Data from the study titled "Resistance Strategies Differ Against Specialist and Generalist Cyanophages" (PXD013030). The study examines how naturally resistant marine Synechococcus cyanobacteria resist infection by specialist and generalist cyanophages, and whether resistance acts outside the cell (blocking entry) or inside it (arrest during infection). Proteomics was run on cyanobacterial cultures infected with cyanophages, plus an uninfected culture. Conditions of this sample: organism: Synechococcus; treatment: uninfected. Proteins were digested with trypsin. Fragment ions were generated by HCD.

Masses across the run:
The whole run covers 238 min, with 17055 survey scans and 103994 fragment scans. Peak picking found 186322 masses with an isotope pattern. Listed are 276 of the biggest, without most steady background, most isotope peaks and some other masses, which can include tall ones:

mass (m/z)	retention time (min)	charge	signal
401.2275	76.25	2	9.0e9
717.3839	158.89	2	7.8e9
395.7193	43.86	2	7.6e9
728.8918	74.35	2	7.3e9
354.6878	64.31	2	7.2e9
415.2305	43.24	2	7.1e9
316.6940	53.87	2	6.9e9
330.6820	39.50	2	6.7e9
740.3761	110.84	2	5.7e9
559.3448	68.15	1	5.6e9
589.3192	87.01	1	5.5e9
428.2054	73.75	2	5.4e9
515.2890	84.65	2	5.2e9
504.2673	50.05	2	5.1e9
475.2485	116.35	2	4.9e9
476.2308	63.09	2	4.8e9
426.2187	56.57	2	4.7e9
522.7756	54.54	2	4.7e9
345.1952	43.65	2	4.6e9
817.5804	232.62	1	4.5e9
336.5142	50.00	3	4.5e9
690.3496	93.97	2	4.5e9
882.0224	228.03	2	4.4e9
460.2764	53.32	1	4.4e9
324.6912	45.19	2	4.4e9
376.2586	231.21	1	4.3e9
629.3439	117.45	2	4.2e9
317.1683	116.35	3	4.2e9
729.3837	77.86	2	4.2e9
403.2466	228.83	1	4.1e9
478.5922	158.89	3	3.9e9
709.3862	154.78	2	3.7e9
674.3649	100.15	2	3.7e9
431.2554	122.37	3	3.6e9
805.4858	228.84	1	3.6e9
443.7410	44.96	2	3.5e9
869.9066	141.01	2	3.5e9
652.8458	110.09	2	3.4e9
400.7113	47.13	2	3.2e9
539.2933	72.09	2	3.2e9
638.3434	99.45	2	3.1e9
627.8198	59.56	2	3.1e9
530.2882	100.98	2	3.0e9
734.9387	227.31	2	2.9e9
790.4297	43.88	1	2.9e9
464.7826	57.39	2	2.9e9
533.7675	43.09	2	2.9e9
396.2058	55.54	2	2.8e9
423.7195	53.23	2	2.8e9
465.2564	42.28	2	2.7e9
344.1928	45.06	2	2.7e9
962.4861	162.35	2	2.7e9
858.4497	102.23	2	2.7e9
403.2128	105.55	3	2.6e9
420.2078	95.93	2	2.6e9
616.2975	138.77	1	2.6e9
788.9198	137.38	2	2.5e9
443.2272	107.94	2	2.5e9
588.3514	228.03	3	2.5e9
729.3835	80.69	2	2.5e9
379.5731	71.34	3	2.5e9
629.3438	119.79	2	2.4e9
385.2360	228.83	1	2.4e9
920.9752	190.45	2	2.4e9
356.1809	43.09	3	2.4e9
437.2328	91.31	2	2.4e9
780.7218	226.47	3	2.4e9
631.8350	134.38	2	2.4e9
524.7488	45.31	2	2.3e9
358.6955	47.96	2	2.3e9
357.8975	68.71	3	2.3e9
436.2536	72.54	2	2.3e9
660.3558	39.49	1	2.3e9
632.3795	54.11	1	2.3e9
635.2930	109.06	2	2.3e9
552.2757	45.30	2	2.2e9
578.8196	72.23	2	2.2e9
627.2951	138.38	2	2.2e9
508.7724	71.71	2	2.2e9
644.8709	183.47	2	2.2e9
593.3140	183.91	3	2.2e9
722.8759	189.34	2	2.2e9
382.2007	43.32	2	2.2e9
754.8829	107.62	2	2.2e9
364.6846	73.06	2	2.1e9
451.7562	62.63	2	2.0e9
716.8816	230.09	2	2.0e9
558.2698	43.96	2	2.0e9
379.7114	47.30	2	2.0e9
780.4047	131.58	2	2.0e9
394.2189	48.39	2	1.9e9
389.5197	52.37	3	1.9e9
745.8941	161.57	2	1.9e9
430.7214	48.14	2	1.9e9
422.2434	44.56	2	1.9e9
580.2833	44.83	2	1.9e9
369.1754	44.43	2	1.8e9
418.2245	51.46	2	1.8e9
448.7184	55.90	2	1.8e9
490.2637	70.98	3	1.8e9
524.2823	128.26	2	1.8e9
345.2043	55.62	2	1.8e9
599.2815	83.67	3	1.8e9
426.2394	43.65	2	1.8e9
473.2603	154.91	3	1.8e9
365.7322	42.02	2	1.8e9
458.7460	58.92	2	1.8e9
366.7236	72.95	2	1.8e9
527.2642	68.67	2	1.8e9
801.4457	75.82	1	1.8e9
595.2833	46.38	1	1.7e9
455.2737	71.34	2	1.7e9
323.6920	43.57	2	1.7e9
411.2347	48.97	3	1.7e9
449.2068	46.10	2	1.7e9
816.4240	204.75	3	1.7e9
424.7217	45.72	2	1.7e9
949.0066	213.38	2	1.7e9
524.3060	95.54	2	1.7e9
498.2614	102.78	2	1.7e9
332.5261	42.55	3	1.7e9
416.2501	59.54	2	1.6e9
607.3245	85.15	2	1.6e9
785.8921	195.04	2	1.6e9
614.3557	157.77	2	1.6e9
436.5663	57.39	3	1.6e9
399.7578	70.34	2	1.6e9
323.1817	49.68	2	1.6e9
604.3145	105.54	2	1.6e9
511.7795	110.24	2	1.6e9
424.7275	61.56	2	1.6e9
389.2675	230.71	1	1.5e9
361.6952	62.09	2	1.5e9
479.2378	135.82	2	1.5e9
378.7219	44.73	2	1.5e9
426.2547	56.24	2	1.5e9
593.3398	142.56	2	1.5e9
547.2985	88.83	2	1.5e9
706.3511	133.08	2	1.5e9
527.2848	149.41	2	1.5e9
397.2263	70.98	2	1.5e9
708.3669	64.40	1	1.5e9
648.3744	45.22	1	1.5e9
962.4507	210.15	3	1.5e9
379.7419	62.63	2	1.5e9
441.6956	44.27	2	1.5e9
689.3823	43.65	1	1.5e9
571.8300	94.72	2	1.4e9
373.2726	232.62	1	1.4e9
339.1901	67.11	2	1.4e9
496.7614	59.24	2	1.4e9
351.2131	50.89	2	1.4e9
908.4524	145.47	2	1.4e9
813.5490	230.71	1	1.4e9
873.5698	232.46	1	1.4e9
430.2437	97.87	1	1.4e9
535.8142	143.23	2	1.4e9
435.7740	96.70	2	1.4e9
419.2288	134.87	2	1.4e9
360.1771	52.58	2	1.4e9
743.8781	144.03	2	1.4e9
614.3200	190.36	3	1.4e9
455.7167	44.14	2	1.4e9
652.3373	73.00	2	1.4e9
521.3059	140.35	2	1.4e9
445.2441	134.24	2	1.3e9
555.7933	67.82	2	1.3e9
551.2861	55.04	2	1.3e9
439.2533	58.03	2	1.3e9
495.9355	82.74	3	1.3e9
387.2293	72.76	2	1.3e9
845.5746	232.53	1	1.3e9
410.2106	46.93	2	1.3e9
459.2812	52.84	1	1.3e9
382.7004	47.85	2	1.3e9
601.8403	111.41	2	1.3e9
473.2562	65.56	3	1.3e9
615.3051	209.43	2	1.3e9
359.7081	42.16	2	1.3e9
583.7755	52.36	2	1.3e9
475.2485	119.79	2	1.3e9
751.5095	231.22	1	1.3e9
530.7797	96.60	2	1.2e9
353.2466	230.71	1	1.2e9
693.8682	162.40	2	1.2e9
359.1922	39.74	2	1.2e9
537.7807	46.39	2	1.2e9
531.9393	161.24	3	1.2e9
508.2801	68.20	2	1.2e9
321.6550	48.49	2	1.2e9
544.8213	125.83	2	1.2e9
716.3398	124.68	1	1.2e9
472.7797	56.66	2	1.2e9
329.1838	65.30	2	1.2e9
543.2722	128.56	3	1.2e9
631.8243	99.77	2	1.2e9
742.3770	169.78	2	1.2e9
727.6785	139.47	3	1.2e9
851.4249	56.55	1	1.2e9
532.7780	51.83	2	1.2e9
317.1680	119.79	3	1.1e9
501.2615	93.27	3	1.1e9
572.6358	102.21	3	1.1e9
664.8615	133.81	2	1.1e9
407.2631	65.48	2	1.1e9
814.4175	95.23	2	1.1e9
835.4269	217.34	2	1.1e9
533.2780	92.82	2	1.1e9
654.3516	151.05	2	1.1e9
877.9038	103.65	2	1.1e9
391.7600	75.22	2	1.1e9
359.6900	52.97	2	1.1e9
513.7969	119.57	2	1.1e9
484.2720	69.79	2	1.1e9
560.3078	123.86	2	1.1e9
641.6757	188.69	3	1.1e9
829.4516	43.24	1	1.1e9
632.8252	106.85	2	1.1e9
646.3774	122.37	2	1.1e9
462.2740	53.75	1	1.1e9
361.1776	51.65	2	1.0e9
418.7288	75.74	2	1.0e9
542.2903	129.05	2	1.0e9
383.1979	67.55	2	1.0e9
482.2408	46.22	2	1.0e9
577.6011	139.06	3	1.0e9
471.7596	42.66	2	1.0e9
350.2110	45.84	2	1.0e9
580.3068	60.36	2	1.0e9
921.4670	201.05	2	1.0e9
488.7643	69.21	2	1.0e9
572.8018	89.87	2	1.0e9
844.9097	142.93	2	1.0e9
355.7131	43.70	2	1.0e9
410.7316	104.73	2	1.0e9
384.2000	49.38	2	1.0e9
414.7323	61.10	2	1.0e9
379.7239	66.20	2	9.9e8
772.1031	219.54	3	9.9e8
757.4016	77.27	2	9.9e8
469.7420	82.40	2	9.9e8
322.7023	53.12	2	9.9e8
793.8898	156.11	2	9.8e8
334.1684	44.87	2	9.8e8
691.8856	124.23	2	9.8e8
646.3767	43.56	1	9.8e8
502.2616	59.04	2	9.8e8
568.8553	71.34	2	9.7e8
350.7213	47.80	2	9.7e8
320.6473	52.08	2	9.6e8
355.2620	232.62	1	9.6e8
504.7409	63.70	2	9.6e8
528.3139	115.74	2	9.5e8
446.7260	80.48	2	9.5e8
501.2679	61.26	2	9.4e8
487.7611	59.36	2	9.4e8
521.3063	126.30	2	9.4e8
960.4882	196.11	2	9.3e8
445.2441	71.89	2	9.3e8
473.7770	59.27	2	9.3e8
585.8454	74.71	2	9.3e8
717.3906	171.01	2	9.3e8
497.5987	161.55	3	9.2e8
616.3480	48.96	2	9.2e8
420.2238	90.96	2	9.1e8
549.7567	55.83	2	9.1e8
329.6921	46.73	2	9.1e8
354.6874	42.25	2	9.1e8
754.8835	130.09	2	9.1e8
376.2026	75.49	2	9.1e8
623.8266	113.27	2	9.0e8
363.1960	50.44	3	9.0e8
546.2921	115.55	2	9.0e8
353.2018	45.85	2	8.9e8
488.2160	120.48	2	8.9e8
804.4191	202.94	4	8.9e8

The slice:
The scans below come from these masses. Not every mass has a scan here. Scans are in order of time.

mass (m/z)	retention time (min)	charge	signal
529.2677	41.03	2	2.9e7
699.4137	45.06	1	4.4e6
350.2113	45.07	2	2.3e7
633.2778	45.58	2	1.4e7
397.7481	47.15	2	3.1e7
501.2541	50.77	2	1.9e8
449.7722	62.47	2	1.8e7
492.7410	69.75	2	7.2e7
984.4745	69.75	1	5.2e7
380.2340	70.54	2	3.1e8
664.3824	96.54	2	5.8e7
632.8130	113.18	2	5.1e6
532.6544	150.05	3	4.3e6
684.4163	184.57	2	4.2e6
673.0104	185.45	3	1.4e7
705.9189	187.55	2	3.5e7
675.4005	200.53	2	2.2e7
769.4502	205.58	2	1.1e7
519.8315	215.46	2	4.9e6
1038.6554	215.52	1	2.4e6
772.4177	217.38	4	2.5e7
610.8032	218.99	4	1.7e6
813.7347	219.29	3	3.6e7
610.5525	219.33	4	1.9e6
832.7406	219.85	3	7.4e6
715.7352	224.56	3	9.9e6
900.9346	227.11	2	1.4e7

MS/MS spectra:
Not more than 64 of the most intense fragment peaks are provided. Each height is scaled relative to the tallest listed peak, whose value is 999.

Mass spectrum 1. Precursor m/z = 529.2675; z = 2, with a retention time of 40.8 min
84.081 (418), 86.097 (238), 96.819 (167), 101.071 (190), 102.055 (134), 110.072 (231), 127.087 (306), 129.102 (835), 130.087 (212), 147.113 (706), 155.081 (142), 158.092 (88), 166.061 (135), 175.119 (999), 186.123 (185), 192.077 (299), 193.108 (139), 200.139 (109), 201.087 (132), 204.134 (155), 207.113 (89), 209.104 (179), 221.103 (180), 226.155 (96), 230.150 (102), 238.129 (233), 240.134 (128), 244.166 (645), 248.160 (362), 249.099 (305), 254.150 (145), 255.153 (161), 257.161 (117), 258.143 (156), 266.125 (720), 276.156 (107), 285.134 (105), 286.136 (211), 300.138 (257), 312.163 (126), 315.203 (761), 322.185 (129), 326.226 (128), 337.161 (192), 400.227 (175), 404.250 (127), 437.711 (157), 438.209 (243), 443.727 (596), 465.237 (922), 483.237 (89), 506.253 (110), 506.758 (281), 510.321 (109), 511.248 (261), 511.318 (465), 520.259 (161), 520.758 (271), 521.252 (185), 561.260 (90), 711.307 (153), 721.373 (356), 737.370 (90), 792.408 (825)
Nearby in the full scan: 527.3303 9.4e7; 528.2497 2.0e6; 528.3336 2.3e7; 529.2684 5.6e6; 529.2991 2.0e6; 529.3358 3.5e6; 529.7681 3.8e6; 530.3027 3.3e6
Match: [Carbamidomethyl]-AHASTEGVTK
Confidence: 80%
Could also be: AH[Carbamidomethyl]ASTEGVTK, 5%
Fragment matches for the leading candidate: 147.11 is y1 | 248.16 is y2 | 404.25 is y4 | 721.37 is y7 | 792.41 is y8 | 465.24 is y9(2+) | 266.13 is b2 | 337.16 is b3 | 711.31 is b7 | 129.10 is y1-18 | 130.09 is y1-17 | 230.15 is y2-18 | 258.14 is y5-18(2+) | 101.07 is a1 | 238.13 is a2 | 520.26 is prec-18(2+) | 520.76 is prec-17(2+) | 84.08 is immonium K-17 | 102.06 is immonium E | 110.07 is immonium H

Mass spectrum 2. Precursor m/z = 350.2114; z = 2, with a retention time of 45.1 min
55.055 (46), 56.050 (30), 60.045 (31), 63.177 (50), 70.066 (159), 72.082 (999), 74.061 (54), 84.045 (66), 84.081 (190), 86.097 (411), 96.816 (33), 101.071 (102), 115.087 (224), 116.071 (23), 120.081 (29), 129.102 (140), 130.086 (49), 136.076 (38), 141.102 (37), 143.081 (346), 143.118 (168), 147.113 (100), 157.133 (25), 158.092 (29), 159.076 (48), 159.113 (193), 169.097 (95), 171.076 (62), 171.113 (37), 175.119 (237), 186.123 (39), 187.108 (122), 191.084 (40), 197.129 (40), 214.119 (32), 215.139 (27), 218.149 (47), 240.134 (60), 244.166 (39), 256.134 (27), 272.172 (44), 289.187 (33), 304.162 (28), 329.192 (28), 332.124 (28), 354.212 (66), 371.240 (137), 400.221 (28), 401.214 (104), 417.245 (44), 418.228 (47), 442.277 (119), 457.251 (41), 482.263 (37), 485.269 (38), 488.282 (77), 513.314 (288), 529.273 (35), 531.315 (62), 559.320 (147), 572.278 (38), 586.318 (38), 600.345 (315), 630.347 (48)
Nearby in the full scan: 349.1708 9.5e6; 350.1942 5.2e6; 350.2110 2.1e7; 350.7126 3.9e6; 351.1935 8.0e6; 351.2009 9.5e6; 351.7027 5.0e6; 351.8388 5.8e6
Match: VSAAPVR
Confidence: 99%
Could also be: none in contention
Fragment matches: 175.12 is y1 | 371.24 is y3 | 442.28 is y4 | 513.31 is y5 | 600.35 is y6 | 187.11 is b2 | 158.09 is y1-17 | 354.21 is y3-17 | 169.10 is b2-18 | 240.13 is b3-18 | 159.11 is a2 | 115.09 is internal-AA-28 | 143.08 is internal-AA | 159.08 is internal-SA | 197.13 is internal-PV | 60.05 is immonium S | 70.07 is immonium P | 72.08 is immonium V

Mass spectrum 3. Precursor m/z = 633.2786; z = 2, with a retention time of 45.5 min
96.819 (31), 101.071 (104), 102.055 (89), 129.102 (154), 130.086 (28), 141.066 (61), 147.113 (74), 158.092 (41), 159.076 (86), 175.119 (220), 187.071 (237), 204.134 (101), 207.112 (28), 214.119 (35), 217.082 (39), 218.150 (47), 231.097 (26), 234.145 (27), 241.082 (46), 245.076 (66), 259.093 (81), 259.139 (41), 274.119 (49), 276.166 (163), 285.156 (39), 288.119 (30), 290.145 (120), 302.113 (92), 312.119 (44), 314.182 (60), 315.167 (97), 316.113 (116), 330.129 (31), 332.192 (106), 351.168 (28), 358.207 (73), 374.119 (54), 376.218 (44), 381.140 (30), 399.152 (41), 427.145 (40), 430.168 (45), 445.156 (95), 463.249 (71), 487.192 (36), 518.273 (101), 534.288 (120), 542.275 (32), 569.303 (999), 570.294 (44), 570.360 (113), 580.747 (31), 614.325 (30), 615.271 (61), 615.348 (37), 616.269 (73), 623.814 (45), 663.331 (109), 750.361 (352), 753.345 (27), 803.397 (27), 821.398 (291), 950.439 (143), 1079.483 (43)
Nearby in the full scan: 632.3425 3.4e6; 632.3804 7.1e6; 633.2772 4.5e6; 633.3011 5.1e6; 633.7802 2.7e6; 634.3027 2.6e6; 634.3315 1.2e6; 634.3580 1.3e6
Match: ADEEASEASSAAK
Confidence: 99%
Could also be: none in contention
Fragment matches: 147.11 is y1 | 218.15 is y2 | 376.22 is y4 | 463.25 is y5 | 534.29 is y6 | 663.33 is y7 | 750.36 is y8 | 821.40 is y9 | 950.44 is y10 | 1079.48 is y11 | 187.07 is b2 | 316.11 is b3 | 445.16 is b4 | 129.10 is y1-18 | 130.09 is y1-17 | 358.21 is y4-18 | 427.15 is b4-18 | 159.08 is a2 | 288.12 is a3 | 312.12 is internal-EEA-18 | 330.13 is internal-EEA | 374.12 is internal-DEE | 102.06 is immonium E

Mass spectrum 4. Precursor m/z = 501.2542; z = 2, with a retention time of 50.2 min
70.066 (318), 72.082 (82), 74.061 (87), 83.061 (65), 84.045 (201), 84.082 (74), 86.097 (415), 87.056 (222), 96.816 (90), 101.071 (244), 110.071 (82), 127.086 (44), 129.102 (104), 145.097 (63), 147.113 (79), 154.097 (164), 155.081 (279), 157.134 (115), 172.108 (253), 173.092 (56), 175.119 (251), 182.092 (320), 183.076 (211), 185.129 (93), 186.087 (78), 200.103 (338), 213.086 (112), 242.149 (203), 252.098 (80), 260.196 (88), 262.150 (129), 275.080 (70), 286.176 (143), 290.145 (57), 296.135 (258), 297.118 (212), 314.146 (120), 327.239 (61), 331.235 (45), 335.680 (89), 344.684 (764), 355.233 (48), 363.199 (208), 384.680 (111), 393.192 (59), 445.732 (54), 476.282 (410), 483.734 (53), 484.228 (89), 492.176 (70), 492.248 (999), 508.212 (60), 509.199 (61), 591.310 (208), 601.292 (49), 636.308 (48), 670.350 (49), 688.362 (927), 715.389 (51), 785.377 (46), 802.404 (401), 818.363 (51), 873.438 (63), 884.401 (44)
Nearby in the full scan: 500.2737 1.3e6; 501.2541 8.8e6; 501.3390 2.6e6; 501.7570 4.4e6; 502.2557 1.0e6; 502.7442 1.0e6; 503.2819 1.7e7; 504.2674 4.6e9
Match: QANPDLTSR
Confidence: 99%
Could also be: none in contention
Fragment matches: 175.12 is y1 | 262.15 is y2 | 363.20 is y3 | 476.28 is y4 | 591.31 is y5 | 688.36 is y6 | 344.68 is y6(2+) | 802.40 is y7 | 873.44 is y8 | 200.10 is b2 | 314.15 is b3 | 670.35 is y6-18 | 335.68 is y6-18(2+) | 785.38 is y7-17 | 182.09 is b2-18 | 183.08 is b2-17 | 296.14 is b3-18 | 297.12 is b3-17 | 393.19 is b4-18 | 508.21 is b5-18 | 509.20 is b5-17 | 101.07 is a1 | 172.11 is a2 | 492.25 is prec-18(2+) | 186.09 is internal-AN | 213.09 is internal-PD | 70.07 is immonium P | 74.06 is immonium T | 84.05 is immonium Q-17 | 86.10 is immonium L/I | 87.06 is immonium N

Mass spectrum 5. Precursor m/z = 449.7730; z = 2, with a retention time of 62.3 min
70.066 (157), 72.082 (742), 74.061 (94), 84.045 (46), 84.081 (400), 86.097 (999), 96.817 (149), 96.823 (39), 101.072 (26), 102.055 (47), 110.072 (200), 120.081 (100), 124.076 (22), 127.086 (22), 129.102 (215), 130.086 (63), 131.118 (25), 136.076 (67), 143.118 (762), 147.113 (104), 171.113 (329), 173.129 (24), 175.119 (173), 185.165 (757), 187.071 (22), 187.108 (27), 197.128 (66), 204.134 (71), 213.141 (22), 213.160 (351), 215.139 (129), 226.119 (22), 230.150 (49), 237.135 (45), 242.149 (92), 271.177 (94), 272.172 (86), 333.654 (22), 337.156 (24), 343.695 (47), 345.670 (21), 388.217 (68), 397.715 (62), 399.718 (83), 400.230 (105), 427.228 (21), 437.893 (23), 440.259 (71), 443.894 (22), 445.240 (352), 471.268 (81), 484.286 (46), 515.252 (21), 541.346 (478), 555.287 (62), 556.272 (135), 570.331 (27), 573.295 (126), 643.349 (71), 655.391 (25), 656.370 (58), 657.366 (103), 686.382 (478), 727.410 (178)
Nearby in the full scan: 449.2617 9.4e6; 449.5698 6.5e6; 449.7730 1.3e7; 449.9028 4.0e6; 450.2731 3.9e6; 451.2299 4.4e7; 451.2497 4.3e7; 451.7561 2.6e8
Match: VILQGPSGK
Confidence: 99%
Could also be: none in contention
Fragment matches: 147.11 is y1 | 204.13 is y2 | 388.22 is y4 | 445.24 is y5 | 573.30 is y6 | 686.38 is y7 | 343.70 is y7(2+) | 213.16 is b2 | 129.10 is y1-18 | 130.09 is y1-17 | 187.11 is y2-17 | 427.23 is y5-18 | 555.29 is y6-18 | 556.27 is y6-17 | 185.17 is a2 | 242.15 is internal-LQ | 70.07 is immonium P | 72.08 is immonium V | 84.05 is immonium Q-17 | 84.08 is immonium K-17 | 86.10 is immonium L/I | 101.07 is immonium Q
Likely interfering peptide: KNYFHSVAPQR (3+), giving 175.12 is y1 | 400.23 is y3 | 471.27 is y4 | 570.33 is y5 | 657.37 is y6

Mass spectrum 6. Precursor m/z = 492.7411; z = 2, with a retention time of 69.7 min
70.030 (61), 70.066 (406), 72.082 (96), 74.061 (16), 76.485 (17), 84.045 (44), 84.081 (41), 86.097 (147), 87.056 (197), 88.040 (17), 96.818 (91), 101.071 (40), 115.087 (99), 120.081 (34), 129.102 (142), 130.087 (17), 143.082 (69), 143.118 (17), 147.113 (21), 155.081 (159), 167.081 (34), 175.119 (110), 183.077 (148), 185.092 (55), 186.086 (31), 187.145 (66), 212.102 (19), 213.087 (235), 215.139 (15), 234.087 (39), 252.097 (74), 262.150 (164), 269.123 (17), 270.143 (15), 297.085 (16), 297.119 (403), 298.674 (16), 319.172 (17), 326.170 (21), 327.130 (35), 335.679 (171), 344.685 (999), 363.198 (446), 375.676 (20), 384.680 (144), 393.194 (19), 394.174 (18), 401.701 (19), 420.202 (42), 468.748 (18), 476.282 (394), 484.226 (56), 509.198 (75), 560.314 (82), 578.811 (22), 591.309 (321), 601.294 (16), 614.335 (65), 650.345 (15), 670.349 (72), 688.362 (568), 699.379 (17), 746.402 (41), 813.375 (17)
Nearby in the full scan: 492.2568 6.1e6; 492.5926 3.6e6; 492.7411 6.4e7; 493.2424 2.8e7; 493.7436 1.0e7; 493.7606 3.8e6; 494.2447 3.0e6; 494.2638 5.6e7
Compared with scan 4, this peptide measures about 17.03 Da lighter. The peaks in common include scan 4's y1, y2, y3, y4, y5, y6 and y6(2+). Moved by the same mass: that scan's b2 to 183.08, b3 to 297.12.
Match: [Gln->pyro-Glu]-QANPDLTSR
Confidence: 99%
Could also be: none in contention
Fragment matches: 175.12 is y1 | 262.15 is y2 | 363.20 is y3 | 476.28 is y4 | 591.31 is y5 | 688.36 is y6 | 344.69 is y6(2+) | 401.70 is y7(2+) | 183.08 is b2 | 297.12 is b3 | 394.17 is b4 | 509.20 is b5 | 670.35 is y6-18 | 335.68 is y6-18(2+) | 393.19 is y7-17(2+) | 84.05 is a1 | 155.08 is a2 | 269.12 is a3 | 484.23 is prec-17(2+) | 185.09 is internal-PD-28 | 186.09 is internal-AN | 187.15 is internal-LT-28 | 212.10 is internal-NP | 213.09 is internal-PD | 215.14 is internal-LT | 326.17 is internal-PDL | 327.13 is internal-NPD | 70.07 is immonium P | 74.06 is immonium T | 86.10 is immonium L/I | 87.06 is immonium N | 88.04 is immonium D | 101.07 is immonium Q

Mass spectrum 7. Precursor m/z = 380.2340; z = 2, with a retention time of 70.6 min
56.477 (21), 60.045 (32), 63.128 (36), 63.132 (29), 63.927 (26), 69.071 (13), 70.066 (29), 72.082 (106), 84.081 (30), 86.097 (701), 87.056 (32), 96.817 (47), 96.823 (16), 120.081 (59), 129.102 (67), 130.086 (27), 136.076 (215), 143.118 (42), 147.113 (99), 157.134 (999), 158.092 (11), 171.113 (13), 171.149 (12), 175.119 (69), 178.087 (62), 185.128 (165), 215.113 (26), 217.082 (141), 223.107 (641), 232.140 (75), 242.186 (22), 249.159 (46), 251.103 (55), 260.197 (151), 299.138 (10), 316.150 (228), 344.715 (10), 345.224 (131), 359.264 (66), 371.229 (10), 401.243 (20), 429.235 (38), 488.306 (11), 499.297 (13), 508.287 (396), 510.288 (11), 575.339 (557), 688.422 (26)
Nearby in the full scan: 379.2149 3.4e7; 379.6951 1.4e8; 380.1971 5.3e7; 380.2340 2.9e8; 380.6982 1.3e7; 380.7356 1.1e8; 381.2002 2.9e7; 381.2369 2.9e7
Match: AISEVLK
Confidence: 99%
Could also be: none in contention
Fragment matches: 147.11 is y1 | 260.20 is y2 | 359.26 is y3 | 488.31 is y4 | 575.34 is y5 | 688.42 is y6 | 344.72 is y6(2+) | 185.13 is b2 | 129.10 is y1-18 | 130.09 is y1-17 | 242.19 is y2-18 | 157.13 is a2 | 371.23 is prec-18(2+) | 217.08 is internal-SE | 316.15 is internal-SEV | 429.24 is internal-ISEV | 60.05 is immonium S | 72.08 is immonium V | 84.08 is immonium K-17 | 86.10 is immonium L/I

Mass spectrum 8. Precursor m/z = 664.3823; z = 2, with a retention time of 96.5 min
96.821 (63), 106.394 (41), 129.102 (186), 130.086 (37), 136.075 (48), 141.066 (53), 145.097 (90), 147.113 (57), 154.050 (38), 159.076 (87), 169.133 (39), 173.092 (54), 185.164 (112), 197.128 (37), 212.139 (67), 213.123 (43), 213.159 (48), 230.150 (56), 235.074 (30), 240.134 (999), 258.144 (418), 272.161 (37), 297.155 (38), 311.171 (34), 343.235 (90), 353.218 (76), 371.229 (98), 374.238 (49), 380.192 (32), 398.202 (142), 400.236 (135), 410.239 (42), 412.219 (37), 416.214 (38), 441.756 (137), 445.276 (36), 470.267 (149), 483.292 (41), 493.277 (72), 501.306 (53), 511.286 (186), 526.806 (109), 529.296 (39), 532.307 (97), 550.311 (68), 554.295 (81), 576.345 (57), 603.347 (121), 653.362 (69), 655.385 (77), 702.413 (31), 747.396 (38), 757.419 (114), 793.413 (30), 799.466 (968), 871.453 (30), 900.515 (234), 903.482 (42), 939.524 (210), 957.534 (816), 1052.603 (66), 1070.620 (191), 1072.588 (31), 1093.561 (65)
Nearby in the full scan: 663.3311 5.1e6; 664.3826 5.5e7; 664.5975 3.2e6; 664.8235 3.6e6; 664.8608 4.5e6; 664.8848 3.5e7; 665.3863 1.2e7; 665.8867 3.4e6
Match: GTVIGTPVASAQVK
Confidence: 99%
Could also be: none in contention
Fragment matches: 147.11 is y1 | 374.24 is y3 | 445.28 is y4 | 532.31 is y5 | 603.35 is y6 | 702.41 is y7 | 799.47 is y8 | 400.24 is y8(2+) | 900.52 is y9 | 957.53 is y10 | 1070.62 is y11 | 159.08 is b2 | 258.14 is b3 | 371.23 is b4 | 529.30 is b6 | 129.10 is y1-18 | 130.09 is y1-17 | 441.76 is y9-18(2+) | 939.52 is y10-18 | 470.27 is y10-18(2+) | 1052.60 is y11-18 | 526.81 is y11-18(2+) | 576.35 is y12-18(2+) | 141.07 is b2-18 | 240.13 is b3-18 | 353.22 is b4-18 | 410.24 is b5-18 | 511.29 is b6-18 | 230.15 is a3 | 343.24 is a4 | 501.31 is a6 | 169.13 is internal-PV-28 | 185.16 is internal-VI-28 | 197.13 is internal-PV | 213.16 is internal-VI | 272.16 is internal-IGT | 554.30 is internal-PVASAQ

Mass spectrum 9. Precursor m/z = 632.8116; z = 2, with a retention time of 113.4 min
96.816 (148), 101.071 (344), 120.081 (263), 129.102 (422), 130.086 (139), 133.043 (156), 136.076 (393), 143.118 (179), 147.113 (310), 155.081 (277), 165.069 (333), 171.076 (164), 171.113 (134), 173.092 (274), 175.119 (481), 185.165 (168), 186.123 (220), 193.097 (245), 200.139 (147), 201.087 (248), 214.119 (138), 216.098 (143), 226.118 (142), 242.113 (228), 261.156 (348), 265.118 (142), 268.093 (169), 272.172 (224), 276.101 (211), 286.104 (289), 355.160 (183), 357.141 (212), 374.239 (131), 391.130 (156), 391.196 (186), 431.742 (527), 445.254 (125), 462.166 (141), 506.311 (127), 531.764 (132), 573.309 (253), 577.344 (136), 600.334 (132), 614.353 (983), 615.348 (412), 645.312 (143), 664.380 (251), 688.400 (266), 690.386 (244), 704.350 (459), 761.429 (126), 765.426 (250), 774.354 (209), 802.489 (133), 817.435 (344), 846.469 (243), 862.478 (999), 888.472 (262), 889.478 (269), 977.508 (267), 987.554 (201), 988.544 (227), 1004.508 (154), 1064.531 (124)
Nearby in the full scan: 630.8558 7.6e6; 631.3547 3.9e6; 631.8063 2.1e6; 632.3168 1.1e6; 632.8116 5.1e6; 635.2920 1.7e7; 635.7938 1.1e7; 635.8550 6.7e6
Match: DSTAALMQAAQR isolated at M+2
Confidence: 99%
Could also be: none in contention
Fragment matches: 175.12 is y1 | 445.25 is y4 | 573.31 is y5 | 704.35 is y6 | 817.44 is y7 | 888.47 is y8 | 286.10 is b3-18 | 357.14 is b4-18 | 101.07 is immonium Q | 889.48 is y8 13C

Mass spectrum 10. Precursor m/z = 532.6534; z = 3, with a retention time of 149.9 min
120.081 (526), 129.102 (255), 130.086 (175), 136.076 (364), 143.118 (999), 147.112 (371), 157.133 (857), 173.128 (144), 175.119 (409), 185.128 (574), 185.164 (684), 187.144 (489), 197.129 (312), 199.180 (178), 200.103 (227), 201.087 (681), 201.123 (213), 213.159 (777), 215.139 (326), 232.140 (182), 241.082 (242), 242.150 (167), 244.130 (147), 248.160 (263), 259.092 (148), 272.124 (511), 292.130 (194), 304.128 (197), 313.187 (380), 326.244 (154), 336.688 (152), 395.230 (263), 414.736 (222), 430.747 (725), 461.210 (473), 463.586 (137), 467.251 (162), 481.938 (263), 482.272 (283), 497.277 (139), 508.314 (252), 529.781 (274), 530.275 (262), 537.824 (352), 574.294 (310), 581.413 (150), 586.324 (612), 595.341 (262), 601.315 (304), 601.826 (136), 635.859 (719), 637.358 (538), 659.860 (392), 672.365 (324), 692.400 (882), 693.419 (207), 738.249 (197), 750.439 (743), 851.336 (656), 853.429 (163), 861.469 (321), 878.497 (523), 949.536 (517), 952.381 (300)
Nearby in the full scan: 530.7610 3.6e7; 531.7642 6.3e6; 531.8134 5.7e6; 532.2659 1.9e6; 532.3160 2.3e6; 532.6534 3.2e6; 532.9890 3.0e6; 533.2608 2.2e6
Match: VLIVLTEPSDVVRR
Confidence: 90%
Could also be: none in contention
Fragment matches: 175.12 is y1 | 414.74 is y7(2+) | 529.78 is y9(2+) | 586.32 is y10(2+) | 635.86 is y11(2+) | 692.40 is y12(2+) | 213.16 is b2 | 326.24 is b3 | 185.16 is a2

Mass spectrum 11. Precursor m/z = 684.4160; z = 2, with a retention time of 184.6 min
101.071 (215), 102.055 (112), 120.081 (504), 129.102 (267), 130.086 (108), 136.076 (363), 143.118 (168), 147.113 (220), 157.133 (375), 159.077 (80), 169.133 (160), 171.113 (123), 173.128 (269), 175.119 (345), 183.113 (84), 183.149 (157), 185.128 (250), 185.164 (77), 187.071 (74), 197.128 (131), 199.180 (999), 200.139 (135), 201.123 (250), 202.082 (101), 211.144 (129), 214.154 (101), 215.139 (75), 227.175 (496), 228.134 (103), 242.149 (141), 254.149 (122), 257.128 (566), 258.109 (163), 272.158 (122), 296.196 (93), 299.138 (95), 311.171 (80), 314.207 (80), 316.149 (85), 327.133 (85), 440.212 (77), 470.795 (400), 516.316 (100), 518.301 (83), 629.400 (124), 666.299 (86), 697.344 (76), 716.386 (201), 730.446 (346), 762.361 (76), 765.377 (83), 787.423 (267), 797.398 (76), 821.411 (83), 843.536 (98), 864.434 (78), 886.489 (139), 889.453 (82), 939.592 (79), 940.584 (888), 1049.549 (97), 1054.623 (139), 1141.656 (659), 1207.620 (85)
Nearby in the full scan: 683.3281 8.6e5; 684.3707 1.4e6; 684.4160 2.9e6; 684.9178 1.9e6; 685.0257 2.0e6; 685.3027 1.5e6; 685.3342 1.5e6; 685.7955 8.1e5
Match: LISNPITLELVR
Confidence: 99%
Could also be: none in contention
Fragment matches: 175.12 is y1 | 516.32 is y4 | 629.40 is y5 | 730.45 is y6 | 843.54 is y7 | 940.58 is y8 | 470.80 is y8(2+) | 1054.62 is y9 | 1141.66 is y10 | 227.18 is b2 | 314.21 is b3 | 296.20 is b3-18 | 199.18 is a2 | 102.06 is immonium E

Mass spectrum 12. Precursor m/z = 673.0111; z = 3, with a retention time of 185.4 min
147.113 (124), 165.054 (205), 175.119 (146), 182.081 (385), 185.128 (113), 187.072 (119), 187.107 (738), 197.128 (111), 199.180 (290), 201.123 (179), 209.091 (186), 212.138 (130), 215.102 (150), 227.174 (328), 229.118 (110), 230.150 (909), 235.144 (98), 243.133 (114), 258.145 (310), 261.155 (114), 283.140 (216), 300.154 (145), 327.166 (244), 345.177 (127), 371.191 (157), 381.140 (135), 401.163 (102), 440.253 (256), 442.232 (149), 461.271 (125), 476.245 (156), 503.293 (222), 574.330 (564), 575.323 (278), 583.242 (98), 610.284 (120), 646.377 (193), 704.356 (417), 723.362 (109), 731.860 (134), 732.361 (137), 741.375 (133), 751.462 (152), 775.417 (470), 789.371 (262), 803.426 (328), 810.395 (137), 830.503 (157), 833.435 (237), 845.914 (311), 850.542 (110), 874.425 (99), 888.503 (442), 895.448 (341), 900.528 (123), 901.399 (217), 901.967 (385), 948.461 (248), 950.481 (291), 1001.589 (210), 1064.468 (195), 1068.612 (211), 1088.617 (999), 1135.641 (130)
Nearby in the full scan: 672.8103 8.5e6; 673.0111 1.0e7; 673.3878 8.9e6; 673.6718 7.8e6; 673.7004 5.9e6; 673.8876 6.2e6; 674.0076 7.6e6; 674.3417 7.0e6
Match: DVGSETHAYVQSAELAVLK
Confidence: 60%
Could also be: none in contention
Fragment matches: 147.11 is y1 | 830.50 is y8 | 901.97 is y17(2+) | 215.10 is b2 | 187.11 is a2
Likely interfering peptide: LEQSEPSLNAFVEVTAER (3+), giving 175.12 is y1 | 243.13 is b2 | 371.19 is b3 | 476.25 is y4 | 704.36 is y6 | 803.43 is y7

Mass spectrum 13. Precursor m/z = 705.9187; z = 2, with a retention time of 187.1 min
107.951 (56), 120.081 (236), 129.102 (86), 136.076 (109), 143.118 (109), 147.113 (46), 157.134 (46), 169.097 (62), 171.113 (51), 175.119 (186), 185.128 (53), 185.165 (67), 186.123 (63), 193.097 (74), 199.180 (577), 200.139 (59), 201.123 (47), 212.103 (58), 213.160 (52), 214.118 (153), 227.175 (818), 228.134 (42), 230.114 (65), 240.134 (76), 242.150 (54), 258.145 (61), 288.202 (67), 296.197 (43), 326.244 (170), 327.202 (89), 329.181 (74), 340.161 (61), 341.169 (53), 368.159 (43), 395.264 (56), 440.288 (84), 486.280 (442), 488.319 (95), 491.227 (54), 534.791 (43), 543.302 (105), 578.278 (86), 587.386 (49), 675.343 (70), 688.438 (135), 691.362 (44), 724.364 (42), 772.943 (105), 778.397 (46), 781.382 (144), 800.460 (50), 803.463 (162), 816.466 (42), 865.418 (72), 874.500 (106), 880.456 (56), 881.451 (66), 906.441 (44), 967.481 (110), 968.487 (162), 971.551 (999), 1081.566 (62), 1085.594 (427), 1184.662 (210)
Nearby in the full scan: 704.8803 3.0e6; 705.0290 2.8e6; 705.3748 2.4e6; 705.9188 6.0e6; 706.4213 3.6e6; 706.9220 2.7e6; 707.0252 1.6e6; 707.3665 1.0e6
Match: LLVNPADTVSLLR
Confidence: 99%
Could also be: none in contention
Fragment matches: 175.12 is y1 | 288.20 is y2 | 488.32 is y4 | 587.39 is y5 | 688.44 is y6 | 803.46 is y7 | 874.50 is y8 | 971.55 is y9 | 486.28 is y9(2+) | 1085.59 is y10 | 543.30 is y10(2+) | 1184.66 is y11 | 227.18 is b2 | 326.24 is b3 | 440.29 is b4 | 534.79 is y10-17(2+) | 199.18 is a2 | 169.10 is internal-PA | 185.17 is internal-LV-28 | 186.12 is internal-VN-28 | 201.12 is internal-TV | 212.10 is internal-NP | 213.16 is internal-LV | 214.12 is internal-VN | 327.20 is internal-LVN

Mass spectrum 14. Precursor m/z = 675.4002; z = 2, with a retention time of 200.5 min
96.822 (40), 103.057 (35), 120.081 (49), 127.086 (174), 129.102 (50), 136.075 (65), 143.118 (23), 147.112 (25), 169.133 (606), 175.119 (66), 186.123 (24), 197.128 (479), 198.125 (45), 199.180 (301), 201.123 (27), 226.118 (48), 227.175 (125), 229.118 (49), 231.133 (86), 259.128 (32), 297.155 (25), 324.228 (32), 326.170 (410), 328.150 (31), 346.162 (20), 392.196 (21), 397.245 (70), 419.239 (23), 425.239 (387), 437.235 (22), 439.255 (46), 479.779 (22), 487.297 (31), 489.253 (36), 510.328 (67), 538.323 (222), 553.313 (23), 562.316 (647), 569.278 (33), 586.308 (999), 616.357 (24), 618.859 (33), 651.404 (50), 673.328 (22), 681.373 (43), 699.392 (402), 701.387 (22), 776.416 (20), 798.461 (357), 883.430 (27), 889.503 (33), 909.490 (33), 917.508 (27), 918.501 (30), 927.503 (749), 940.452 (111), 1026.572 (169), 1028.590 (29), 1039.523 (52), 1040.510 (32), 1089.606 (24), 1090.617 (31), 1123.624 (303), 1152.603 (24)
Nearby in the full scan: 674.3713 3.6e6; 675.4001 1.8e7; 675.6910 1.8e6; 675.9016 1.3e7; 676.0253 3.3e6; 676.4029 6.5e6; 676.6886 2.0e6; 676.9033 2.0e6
Match: LLPVEVLPGAWR
Confidence: 99%
Could also be: none in contention
Fragment matches: 175.12 is y1 | 489.25 is y4 | 586.31 is y5 | 699.39 is y6 | 798.46 is y7 | 927.50 is y8 | 1026.57 is y9 | 1123.62 is y10 | 562.32 is y10(2+) | 618.86 is y11(2+) | 227.18 is b2 | 324.23 is b3 | 651.40 is b6 | 569.28 is y5-17 | 909.49 is y8-18 | 553.31 is y10-18(2+) | 199.18 is a2 | 169.13 is internal-PV-28 | 197.13 is internal-PV | 201.12 is internal-VE-28 | 226.12 is internal-PGA | 229.12 is internal-VE | 326.17 is internal-PVE | 425.24 is internal-PVEV | 439.26 is internal-LPVE | 538.32 is internal-PVEVL

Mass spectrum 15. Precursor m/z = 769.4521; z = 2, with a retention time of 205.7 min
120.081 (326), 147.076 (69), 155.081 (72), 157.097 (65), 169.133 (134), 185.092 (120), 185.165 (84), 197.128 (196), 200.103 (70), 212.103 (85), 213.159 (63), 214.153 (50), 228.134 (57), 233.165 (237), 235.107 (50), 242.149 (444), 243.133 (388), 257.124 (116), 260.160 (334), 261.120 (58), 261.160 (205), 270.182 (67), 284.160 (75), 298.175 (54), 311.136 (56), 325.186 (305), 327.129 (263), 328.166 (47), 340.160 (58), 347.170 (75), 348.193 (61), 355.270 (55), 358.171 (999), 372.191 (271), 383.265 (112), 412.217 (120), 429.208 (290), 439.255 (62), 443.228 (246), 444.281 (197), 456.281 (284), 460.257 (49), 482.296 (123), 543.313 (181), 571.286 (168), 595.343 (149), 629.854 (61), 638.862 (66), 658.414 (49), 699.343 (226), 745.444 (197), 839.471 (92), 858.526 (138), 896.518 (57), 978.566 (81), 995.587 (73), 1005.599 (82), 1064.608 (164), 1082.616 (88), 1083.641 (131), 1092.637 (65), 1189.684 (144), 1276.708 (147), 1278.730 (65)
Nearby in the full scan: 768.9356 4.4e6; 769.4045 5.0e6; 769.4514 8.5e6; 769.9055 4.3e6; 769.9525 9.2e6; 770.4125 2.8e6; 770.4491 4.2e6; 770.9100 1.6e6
Match: VIGLLNTQGVSPVQL
Confidence: 99%
Could also be: none in contention
Fragment matches: 260.16 is y2 | 456.28 is y4 | 543.31 is y5 | 213.16 is b2 | 270.18 is b3 | 383.27 is b4 | 896.52 is b9 | 995.59 is b10 | 1082.62 is b11 | 1278.73 is b13 | 242.15 is y2-18 | 243.13 is y2-17 | 439.26 is y4-17 | 978.57 is b10-17 | 1064.61 is b11-18 | 185.17 is a2 | 355.27 is a4 | 284.16 is internal-VSP | 325.19 is internal-PVQ | 412.22 is internal-SPVQ

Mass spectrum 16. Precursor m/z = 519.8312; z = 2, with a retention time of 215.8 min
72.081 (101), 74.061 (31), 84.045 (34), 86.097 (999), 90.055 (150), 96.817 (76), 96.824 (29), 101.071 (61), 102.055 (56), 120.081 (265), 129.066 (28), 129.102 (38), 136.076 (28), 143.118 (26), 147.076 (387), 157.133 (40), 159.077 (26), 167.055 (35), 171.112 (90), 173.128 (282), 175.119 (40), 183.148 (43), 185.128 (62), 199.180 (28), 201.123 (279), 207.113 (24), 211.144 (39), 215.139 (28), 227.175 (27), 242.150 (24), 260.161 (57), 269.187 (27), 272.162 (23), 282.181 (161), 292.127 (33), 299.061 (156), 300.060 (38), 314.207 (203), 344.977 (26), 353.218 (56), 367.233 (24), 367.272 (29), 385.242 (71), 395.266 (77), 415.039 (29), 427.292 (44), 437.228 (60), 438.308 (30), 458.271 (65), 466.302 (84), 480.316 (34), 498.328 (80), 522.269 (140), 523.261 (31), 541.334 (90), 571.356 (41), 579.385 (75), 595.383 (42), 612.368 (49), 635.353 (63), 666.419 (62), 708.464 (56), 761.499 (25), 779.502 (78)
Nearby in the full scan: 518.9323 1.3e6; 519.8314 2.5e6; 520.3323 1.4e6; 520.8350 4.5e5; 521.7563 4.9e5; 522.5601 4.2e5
Match: SLLIAPLALGA
Confidence: 99%
Could also be: none in contention
Fragment matches: 90.06 is y1 | 147.08 is y2 | 260.16 is y3 | 541.33 is y6 | 612.37 is y7 | 201.12 is b2 | 314.21 is b3 | 427.29 is b4 | 498.33 is b5 | 595.38 is b6 | 708.46 is b7 | 779.50 is b8 | 129.07 is y2-18 | 242.15 is y3-18 | 480.32 is b5-18 | 761.50 is b8-18 | 173.13 is a2 | 143.12 is internal-LG-28 | 157.13 is internal-IA-28 | 171.11 is internal-LG | 183.15 is internal-PL-28 | 185.13 is internal-IA | 199.18 is internal-LL-28 | 211.14 is internal-PL | 227.18 is internal-LL | 282.18 is internal-IAP | 353.22 is internal-APLA | 395.27 is internal-LIAP | 86.10 is immonium L/I

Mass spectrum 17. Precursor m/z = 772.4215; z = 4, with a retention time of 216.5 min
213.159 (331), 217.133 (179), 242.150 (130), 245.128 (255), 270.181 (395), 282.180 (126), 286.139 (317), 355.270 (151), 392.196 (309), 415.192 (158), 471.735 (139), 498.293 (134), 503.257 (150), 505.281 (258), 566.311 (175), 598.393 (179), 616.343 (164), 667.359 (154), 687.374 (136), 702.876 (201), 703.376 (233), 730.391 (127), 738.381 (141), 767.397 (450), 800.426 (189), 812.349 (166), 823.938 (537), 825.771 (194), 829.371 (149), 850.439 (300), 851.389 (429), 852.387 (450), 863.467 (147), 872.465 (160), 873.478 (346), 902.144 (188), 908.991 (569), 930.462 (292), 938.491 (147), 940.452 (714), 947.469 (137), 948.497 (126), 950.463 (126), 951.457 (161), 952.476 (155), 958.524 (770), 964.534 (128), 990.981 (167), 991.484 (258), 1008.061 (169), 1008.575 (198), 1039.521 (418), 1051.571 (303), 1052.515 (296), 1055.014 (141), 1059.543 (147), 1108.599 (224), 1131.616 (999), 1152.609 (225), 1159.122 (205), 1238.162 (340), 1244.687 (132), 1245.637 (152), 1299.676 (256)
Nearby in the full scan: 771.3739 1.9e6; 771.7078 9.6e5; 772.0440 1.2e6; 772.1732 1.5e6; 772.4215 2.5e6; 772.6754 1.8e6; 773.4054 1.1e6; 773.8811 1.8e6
Match: IVGIDLGTTNSVVAVLEAGRPHVIANAEGGR isolated at M+1
Confidence: 98%
Could also be: none in contention
Fragment matches: 667.36 is y13(2+) | 702.88 is y14(2+) | 767.40 is y15(2+) | 823.94 is y16(2+) | 873.48 is y17(2+) | 908.99 is y18(2+) | 958.52 is y19(2+) | 1008.06 is y20(2+) | 1051.57 is y21(2+) | 1108.60 is y22(2+) | 1159.12 is y23(2+) | 1238.16 is y25(2+) | 825.77 is y25(3+) | 863.47 is y26(3+) | 213.16 is b2 | 270.18 is b3 | 498.29 is b5 | 286.14 is internal-GID | 703.38 is y14(2+) 13C

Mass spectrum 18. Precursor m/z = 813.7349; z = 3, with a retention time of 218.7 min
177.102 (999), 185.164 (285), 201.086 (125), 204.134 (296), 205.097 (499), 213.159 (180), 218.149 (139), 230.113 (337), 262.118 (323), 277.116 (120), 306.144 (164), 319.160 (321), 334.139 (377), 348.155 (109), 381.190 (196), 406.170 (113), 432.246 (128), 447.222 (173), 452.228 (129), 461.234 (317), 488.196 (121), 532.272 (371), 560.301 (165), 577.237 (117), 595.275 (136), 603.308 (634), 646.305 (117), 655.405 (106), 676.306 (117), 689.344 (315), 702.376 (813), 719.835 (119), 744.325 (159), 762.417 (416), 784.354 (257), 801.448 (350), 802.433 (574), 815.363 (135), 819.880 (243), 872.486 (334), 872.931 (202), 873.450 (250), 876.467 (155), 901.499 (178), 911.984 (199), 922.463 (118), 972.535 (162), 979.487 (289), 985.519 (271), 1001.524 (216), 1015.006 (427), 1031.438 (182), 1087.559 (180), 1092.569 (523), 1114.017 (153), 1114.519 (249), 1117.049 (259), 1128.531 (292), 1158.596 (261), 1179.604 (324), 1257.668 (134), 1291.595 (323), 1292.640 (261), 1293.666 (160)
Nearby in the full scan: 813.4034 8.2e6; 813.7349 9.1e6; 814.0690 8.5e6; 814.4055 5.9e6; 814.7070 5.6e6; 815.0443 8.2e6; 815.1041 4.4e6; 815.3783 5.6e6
Match: VLTDERPMADYFEAVVAAGADAK
Confidence: 99%
Could also be: none in contention
Fragment matches: 218.15 is y2 | 461.23 is y5 | 532.27 is y6 | 603.31 is y7 | 702.38 is y8 | 801.45 is y9 | 872.49 is y10 | 1001.52 is y11 | 1114.02 is y21(2+) | 213.16 is b2 | 1128.53 is b10 | 1291.60 is b11 | 646.31 is b11(2+) | 719.84 is b12(2+) | 784.35 is b13(2+) | 819.88 is b14(2+) | 185.16 is a2 | 348.16 is internal-FEA | 447.22 is internal-FEAV | 1114.52 is y21(2+) 13C

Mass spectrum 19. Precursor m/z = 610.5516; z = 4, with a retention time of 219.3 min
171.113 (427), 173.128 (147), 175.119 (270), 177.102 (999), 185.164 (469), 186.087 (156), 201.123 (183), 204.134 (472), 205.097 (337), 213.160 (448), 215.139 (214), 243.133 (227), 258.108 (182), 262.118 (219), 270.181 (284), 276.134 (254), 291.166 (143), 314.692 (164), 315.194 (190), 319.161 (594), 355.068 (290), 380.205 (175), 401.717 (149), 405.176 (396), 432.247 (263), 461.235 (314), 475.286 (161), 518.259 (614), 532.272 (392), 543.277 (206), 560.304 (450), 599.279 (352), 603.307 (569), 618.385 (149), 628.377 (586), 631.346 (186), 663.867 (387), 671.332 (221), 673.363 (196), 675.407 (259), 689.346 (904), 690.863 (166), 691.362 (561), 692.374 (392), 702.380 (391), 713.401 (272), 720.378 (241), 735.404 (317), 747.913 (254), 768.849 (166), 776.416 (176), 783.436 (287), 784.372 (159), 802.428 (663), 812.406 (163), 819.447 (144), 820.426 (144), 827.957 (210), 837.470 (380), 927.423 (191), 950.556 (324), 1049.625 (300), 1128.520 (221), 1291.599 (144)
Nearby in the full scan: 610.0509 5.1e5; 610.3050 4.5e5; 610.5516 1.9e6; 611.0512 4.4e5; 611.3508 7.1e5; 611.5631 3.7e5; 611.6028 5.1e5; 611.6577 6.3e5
Same neutral mass as scan 18, at another charge. The peaks in common include that scan's b2, b11, y5, y6, y7 and y8.
Match: VLTDERPMADYFEAVVAAGADAK
Confidence: 90%
Could also be: none in contention
Fragment matches: 461.24 is y5 | 532.27 is y6 | 603.31 is y7 | 702.38 is y8 | 213.16 is b2 | 1291.60 is b11 | 201.12 is y2-17 | 783.44 is y9-18 | 185.16 is a2

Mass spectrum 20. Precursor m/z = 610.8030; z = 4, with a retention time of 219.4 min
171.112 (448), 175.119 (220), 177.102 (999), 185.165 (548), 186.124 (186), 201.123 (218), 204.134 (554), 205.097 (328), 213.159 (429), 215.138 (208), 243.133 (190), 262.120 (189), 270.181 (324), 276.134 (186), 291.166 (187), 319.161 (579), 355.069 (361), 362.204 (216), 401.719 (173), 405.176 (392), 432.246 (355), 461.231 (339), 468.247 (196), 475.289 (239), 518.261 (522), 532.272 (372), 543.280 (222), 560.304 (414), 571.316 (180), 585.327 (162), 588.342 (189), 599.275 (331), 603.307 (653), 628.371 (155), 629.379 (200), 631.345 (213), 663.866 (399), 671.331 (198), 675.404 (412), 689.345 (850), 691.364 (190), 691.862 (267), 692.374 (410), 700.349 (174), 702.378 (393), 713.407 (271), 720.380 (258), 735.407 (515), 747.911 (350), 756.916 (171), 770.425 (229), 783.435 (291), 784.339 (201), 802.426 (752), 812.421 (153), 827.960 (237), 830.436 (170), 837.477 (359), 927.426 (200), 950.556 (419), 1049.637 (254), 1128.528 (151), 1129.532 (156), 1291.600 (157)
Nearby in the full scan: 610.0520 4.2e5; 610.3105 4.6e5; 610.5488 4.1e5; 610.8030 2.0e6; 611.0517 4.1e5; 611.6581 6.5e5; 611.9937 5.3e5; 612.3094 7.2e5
Match: VLTDERPMADYFEAVVAAGADAK isolated at M+1
Confidence: 90%
Could also be: none in contention
Fragment matches: 461.23 is y5 | 532.27 is y6 | 603.31 is y7 | 702.38 is y8 | 213.16 is b2 | 1128.53 is b10 | 1291.60 is b11 | 201.12 is y2-17 | 783.44 is y9-18 | 185.17 is a2 | 1129.53 is b10 13C

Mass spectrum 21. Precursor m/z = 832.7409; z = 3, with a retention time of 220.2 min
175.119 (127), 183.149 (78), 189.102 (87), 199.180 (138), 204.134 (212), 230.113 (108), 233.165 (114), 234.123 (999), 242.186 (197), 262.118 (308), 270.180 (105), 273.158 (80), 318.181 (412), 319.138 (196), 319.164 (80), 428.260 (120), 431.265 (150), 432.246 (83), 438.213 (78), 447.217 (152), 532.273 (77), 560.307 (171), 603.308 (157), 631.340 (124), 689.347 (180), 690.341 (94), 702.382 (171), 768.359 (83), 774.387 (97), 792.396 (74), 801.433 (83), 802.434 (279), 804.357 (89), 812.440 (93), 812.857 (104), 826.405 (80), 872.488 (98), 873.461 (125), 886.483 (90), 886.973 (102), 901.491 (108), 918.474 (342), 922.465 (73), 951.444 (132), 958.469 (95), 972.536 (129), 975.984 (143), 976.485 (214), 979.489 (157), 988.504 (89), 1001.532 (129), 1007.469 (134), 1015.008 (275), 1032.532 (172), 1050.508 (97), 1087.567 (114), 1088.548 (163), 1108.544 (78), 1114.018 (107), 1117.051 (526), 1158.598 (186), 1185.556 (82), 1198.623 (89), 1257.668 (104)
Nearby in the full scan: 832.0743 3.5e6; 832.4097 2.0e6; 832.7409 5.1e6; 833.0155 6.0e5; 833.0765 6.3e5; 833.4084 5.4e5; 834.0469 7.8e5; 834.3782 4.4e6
Match: [Carbamidomethyl]-VLTDERPMADYFEAVVAAGADAK
Confidence: 35%
Could also be: none in contention
Fragment matches: 532.27 is y6 | 603.31 is y7 | 702.38 is y8 | 801.43 is y9 | 872.49 is y10 | 1001.53 is y11 | 1114.02 is y21(2+) | 270.18 is b2 | 1185.56 is b10 | 812.86 is b13(2+) | 804.36 is b13-17(2+) | 242.19 is a2

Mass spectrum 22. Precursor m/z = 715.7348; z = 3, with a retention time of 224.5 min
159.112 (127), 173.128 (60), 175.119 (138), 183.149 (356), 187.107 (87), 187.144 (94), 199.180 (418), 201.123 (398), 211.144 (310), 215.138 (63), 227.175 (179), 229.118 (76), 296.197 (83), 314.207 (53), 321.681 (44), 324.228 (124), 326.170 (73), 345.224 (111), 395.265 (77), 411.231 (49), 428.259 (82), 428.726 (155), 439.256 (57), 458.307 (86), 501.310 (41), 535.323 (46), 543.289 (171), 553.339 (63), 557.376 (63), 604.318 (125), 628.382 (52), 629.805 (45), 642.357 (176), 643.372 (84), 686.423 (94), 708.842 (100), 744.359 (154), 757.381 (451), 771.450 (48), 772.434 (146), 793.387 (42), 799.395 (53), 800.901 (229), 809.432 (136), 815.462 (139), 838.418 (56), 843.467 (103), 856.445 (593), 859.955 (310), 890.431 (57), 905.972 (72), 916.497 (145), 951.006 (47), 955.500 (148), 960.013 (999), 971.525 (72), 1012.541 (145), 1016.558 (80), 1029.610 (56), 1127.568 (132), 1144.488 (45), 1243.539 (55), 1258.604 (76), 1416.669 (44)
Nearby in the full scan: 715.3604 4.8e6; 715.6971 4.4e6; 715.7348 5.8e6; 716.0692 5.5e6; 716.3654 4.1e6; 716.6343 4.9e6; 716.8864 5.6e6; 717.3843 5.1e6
Match: LLSITGRPYDTLEEVIGLR
Confidence: 99%
Could also be: none in contention
Fragment matches: 175.12 is y1 | 345.22 is y3 | 458.31 is y4 | 557.38 is y5 | 686.42 is y6 | 815.46 is y7 | 809.43 is y14(2+) | 859.96 is y15(2+) | 916.50 is y16(2+) | 960.01 is y17(2+) | 1016.56 is y18(2+) | 227.18 is b2 | 314.21 is b3 | 951.01 is y17-18(2+) | 296.20 is b3-18 | 199.18 is a2 | 428.26 is internal-ITGR

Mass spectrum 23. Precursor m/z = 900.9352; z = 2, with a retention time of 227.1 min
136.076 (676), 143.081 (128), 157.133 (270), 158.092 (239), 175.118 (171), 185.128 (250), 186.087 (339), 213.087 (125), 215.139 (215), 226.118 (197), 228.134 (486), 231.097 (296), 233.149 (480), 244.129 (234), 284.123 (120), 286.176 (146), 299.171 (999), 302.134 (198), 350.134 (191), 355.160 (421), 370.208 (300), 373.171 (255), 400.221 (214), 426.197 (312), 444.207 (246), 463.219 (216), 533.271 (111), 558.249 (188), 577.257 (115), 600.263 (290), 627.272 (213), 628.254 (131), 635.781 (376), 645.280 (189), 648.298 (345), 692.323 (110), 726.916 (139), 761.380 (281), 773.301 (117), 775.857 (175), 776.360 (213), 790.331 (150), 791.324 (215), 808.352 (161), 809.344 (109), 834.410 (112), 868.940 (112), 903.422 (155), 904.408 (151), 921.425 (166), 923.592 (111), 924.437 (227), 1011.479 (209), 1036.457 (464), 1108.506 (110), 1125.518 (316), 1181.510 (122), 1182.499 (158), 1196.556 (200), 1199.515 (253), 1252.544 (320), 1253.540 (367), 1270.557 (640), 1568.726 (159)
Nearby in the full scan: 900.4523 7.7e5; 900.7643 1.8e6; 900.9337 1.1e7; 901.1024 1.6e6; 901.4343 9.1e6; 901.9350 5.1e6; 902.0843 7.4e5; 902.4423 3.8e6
Match: AATEANSYIDYAINALT
Confidence: 99%
Could also be: none in contention
Fragment matches: 233.15 is y2 | 143.08 is b2 | 244.13 is b3 | 373.17 is b4 | 444.21 is b5 | 558.25 is b6 | 645.28 is b7 | 808.35 is b8 | 921.43 is b9 | 1036.46 is b10 | 1199.52 is b11 | 1270.56 is b12 | 1568.73 is b15 | 215.14 is y2-18 | 286.18 is y3-18 | 400.22 is y4-18 | 226.12 is b3-18 | 355.16 is b4-18 | 426.20 is b5-18 | 627.27 is b7-18 | 628.25 is b7-17 | 790.33 is b8-18 | 791.32 is b8-17 | 903.42 is b9-18 | 904.41 is b9-17 | 1181.51 is b11-18 | 1182.50 is b11-17 | 1252.54 is b12-18 | 1253.54 is b12-17 | 157.13 is internal-AI-28 | 158.09 is internal-AN-28 | 185.13 is internal-AI | 186.09 is internal-AN | 213.09 is internal-TE-18 | 228.13 is internal-IN | 231.10 is internal-TE | 284.12 is internal-ATE-18 | 299.17 is internal-AIN | 302.13 is internal-ATE | 350.13 is internal-DYA | 370.21 is internal-AINA | 463.22 is internal-IDYA | 136.08 is immonium Y

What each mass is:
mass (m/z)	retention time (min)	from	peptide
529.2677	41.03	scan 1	[Carbamidomethyl]-AHASTEGVTK (site uncertain)
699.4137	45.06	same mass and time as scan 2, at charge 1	VSAAPVR
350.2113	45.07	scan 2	VSAAPVR
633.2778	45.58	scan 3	ADEEASEASSAAK
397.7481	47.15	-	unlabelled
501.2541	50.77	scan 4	QANPDLTSR
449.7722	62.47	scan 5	VILQGPSGK
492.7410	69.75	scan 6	[Gln->pyro-Glu]-QANPDLTSR
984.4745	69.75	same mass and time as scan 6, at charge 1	[Gln->pyro-Glu]-QANPDLTSR
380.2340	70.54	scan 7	AISEVLK
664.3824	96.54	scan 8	GTVIGTPVASAQVK
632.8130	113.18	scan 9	DSTAALMQAAQR isolated at M+2
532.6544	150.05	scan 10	VLIVLTEPSDVVRR
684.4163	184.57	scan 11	LISNPITLELVR
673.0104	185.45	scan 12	DVGSETHAYVQSAELAVLK (uncertain)
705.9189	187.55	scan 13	LLVNPADTVSLLR
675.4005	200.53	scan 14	LLPVEVLPGAWR
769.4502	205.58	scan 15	VIGLLNTQGVSPVQL
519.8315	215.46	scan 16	SLLIAPLALGA
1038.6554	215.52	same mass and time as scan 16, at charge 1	SLLIAPLALGA
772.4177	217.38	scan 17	IVGIDLGTTNSVVAVLEAGRPHVIANAEGGR isolated at M+1
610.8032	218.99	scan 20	VLTDERPMADYFEAVVAAGADAK isolated at M+1
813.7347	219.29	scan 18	VLTDERPMADYFEAVVAAGADAK
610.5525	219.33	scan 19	VLTDERPMADYFEAVVAAGADAK
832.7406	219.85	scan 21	[Carbamidomethyl]-VLTDERPMADYFEAVVAAGADAK (only a guess)
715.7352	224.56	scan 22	LLSITGRPYDTLEEVIGLR
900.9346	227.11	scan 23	AATEANSYIDYAINALT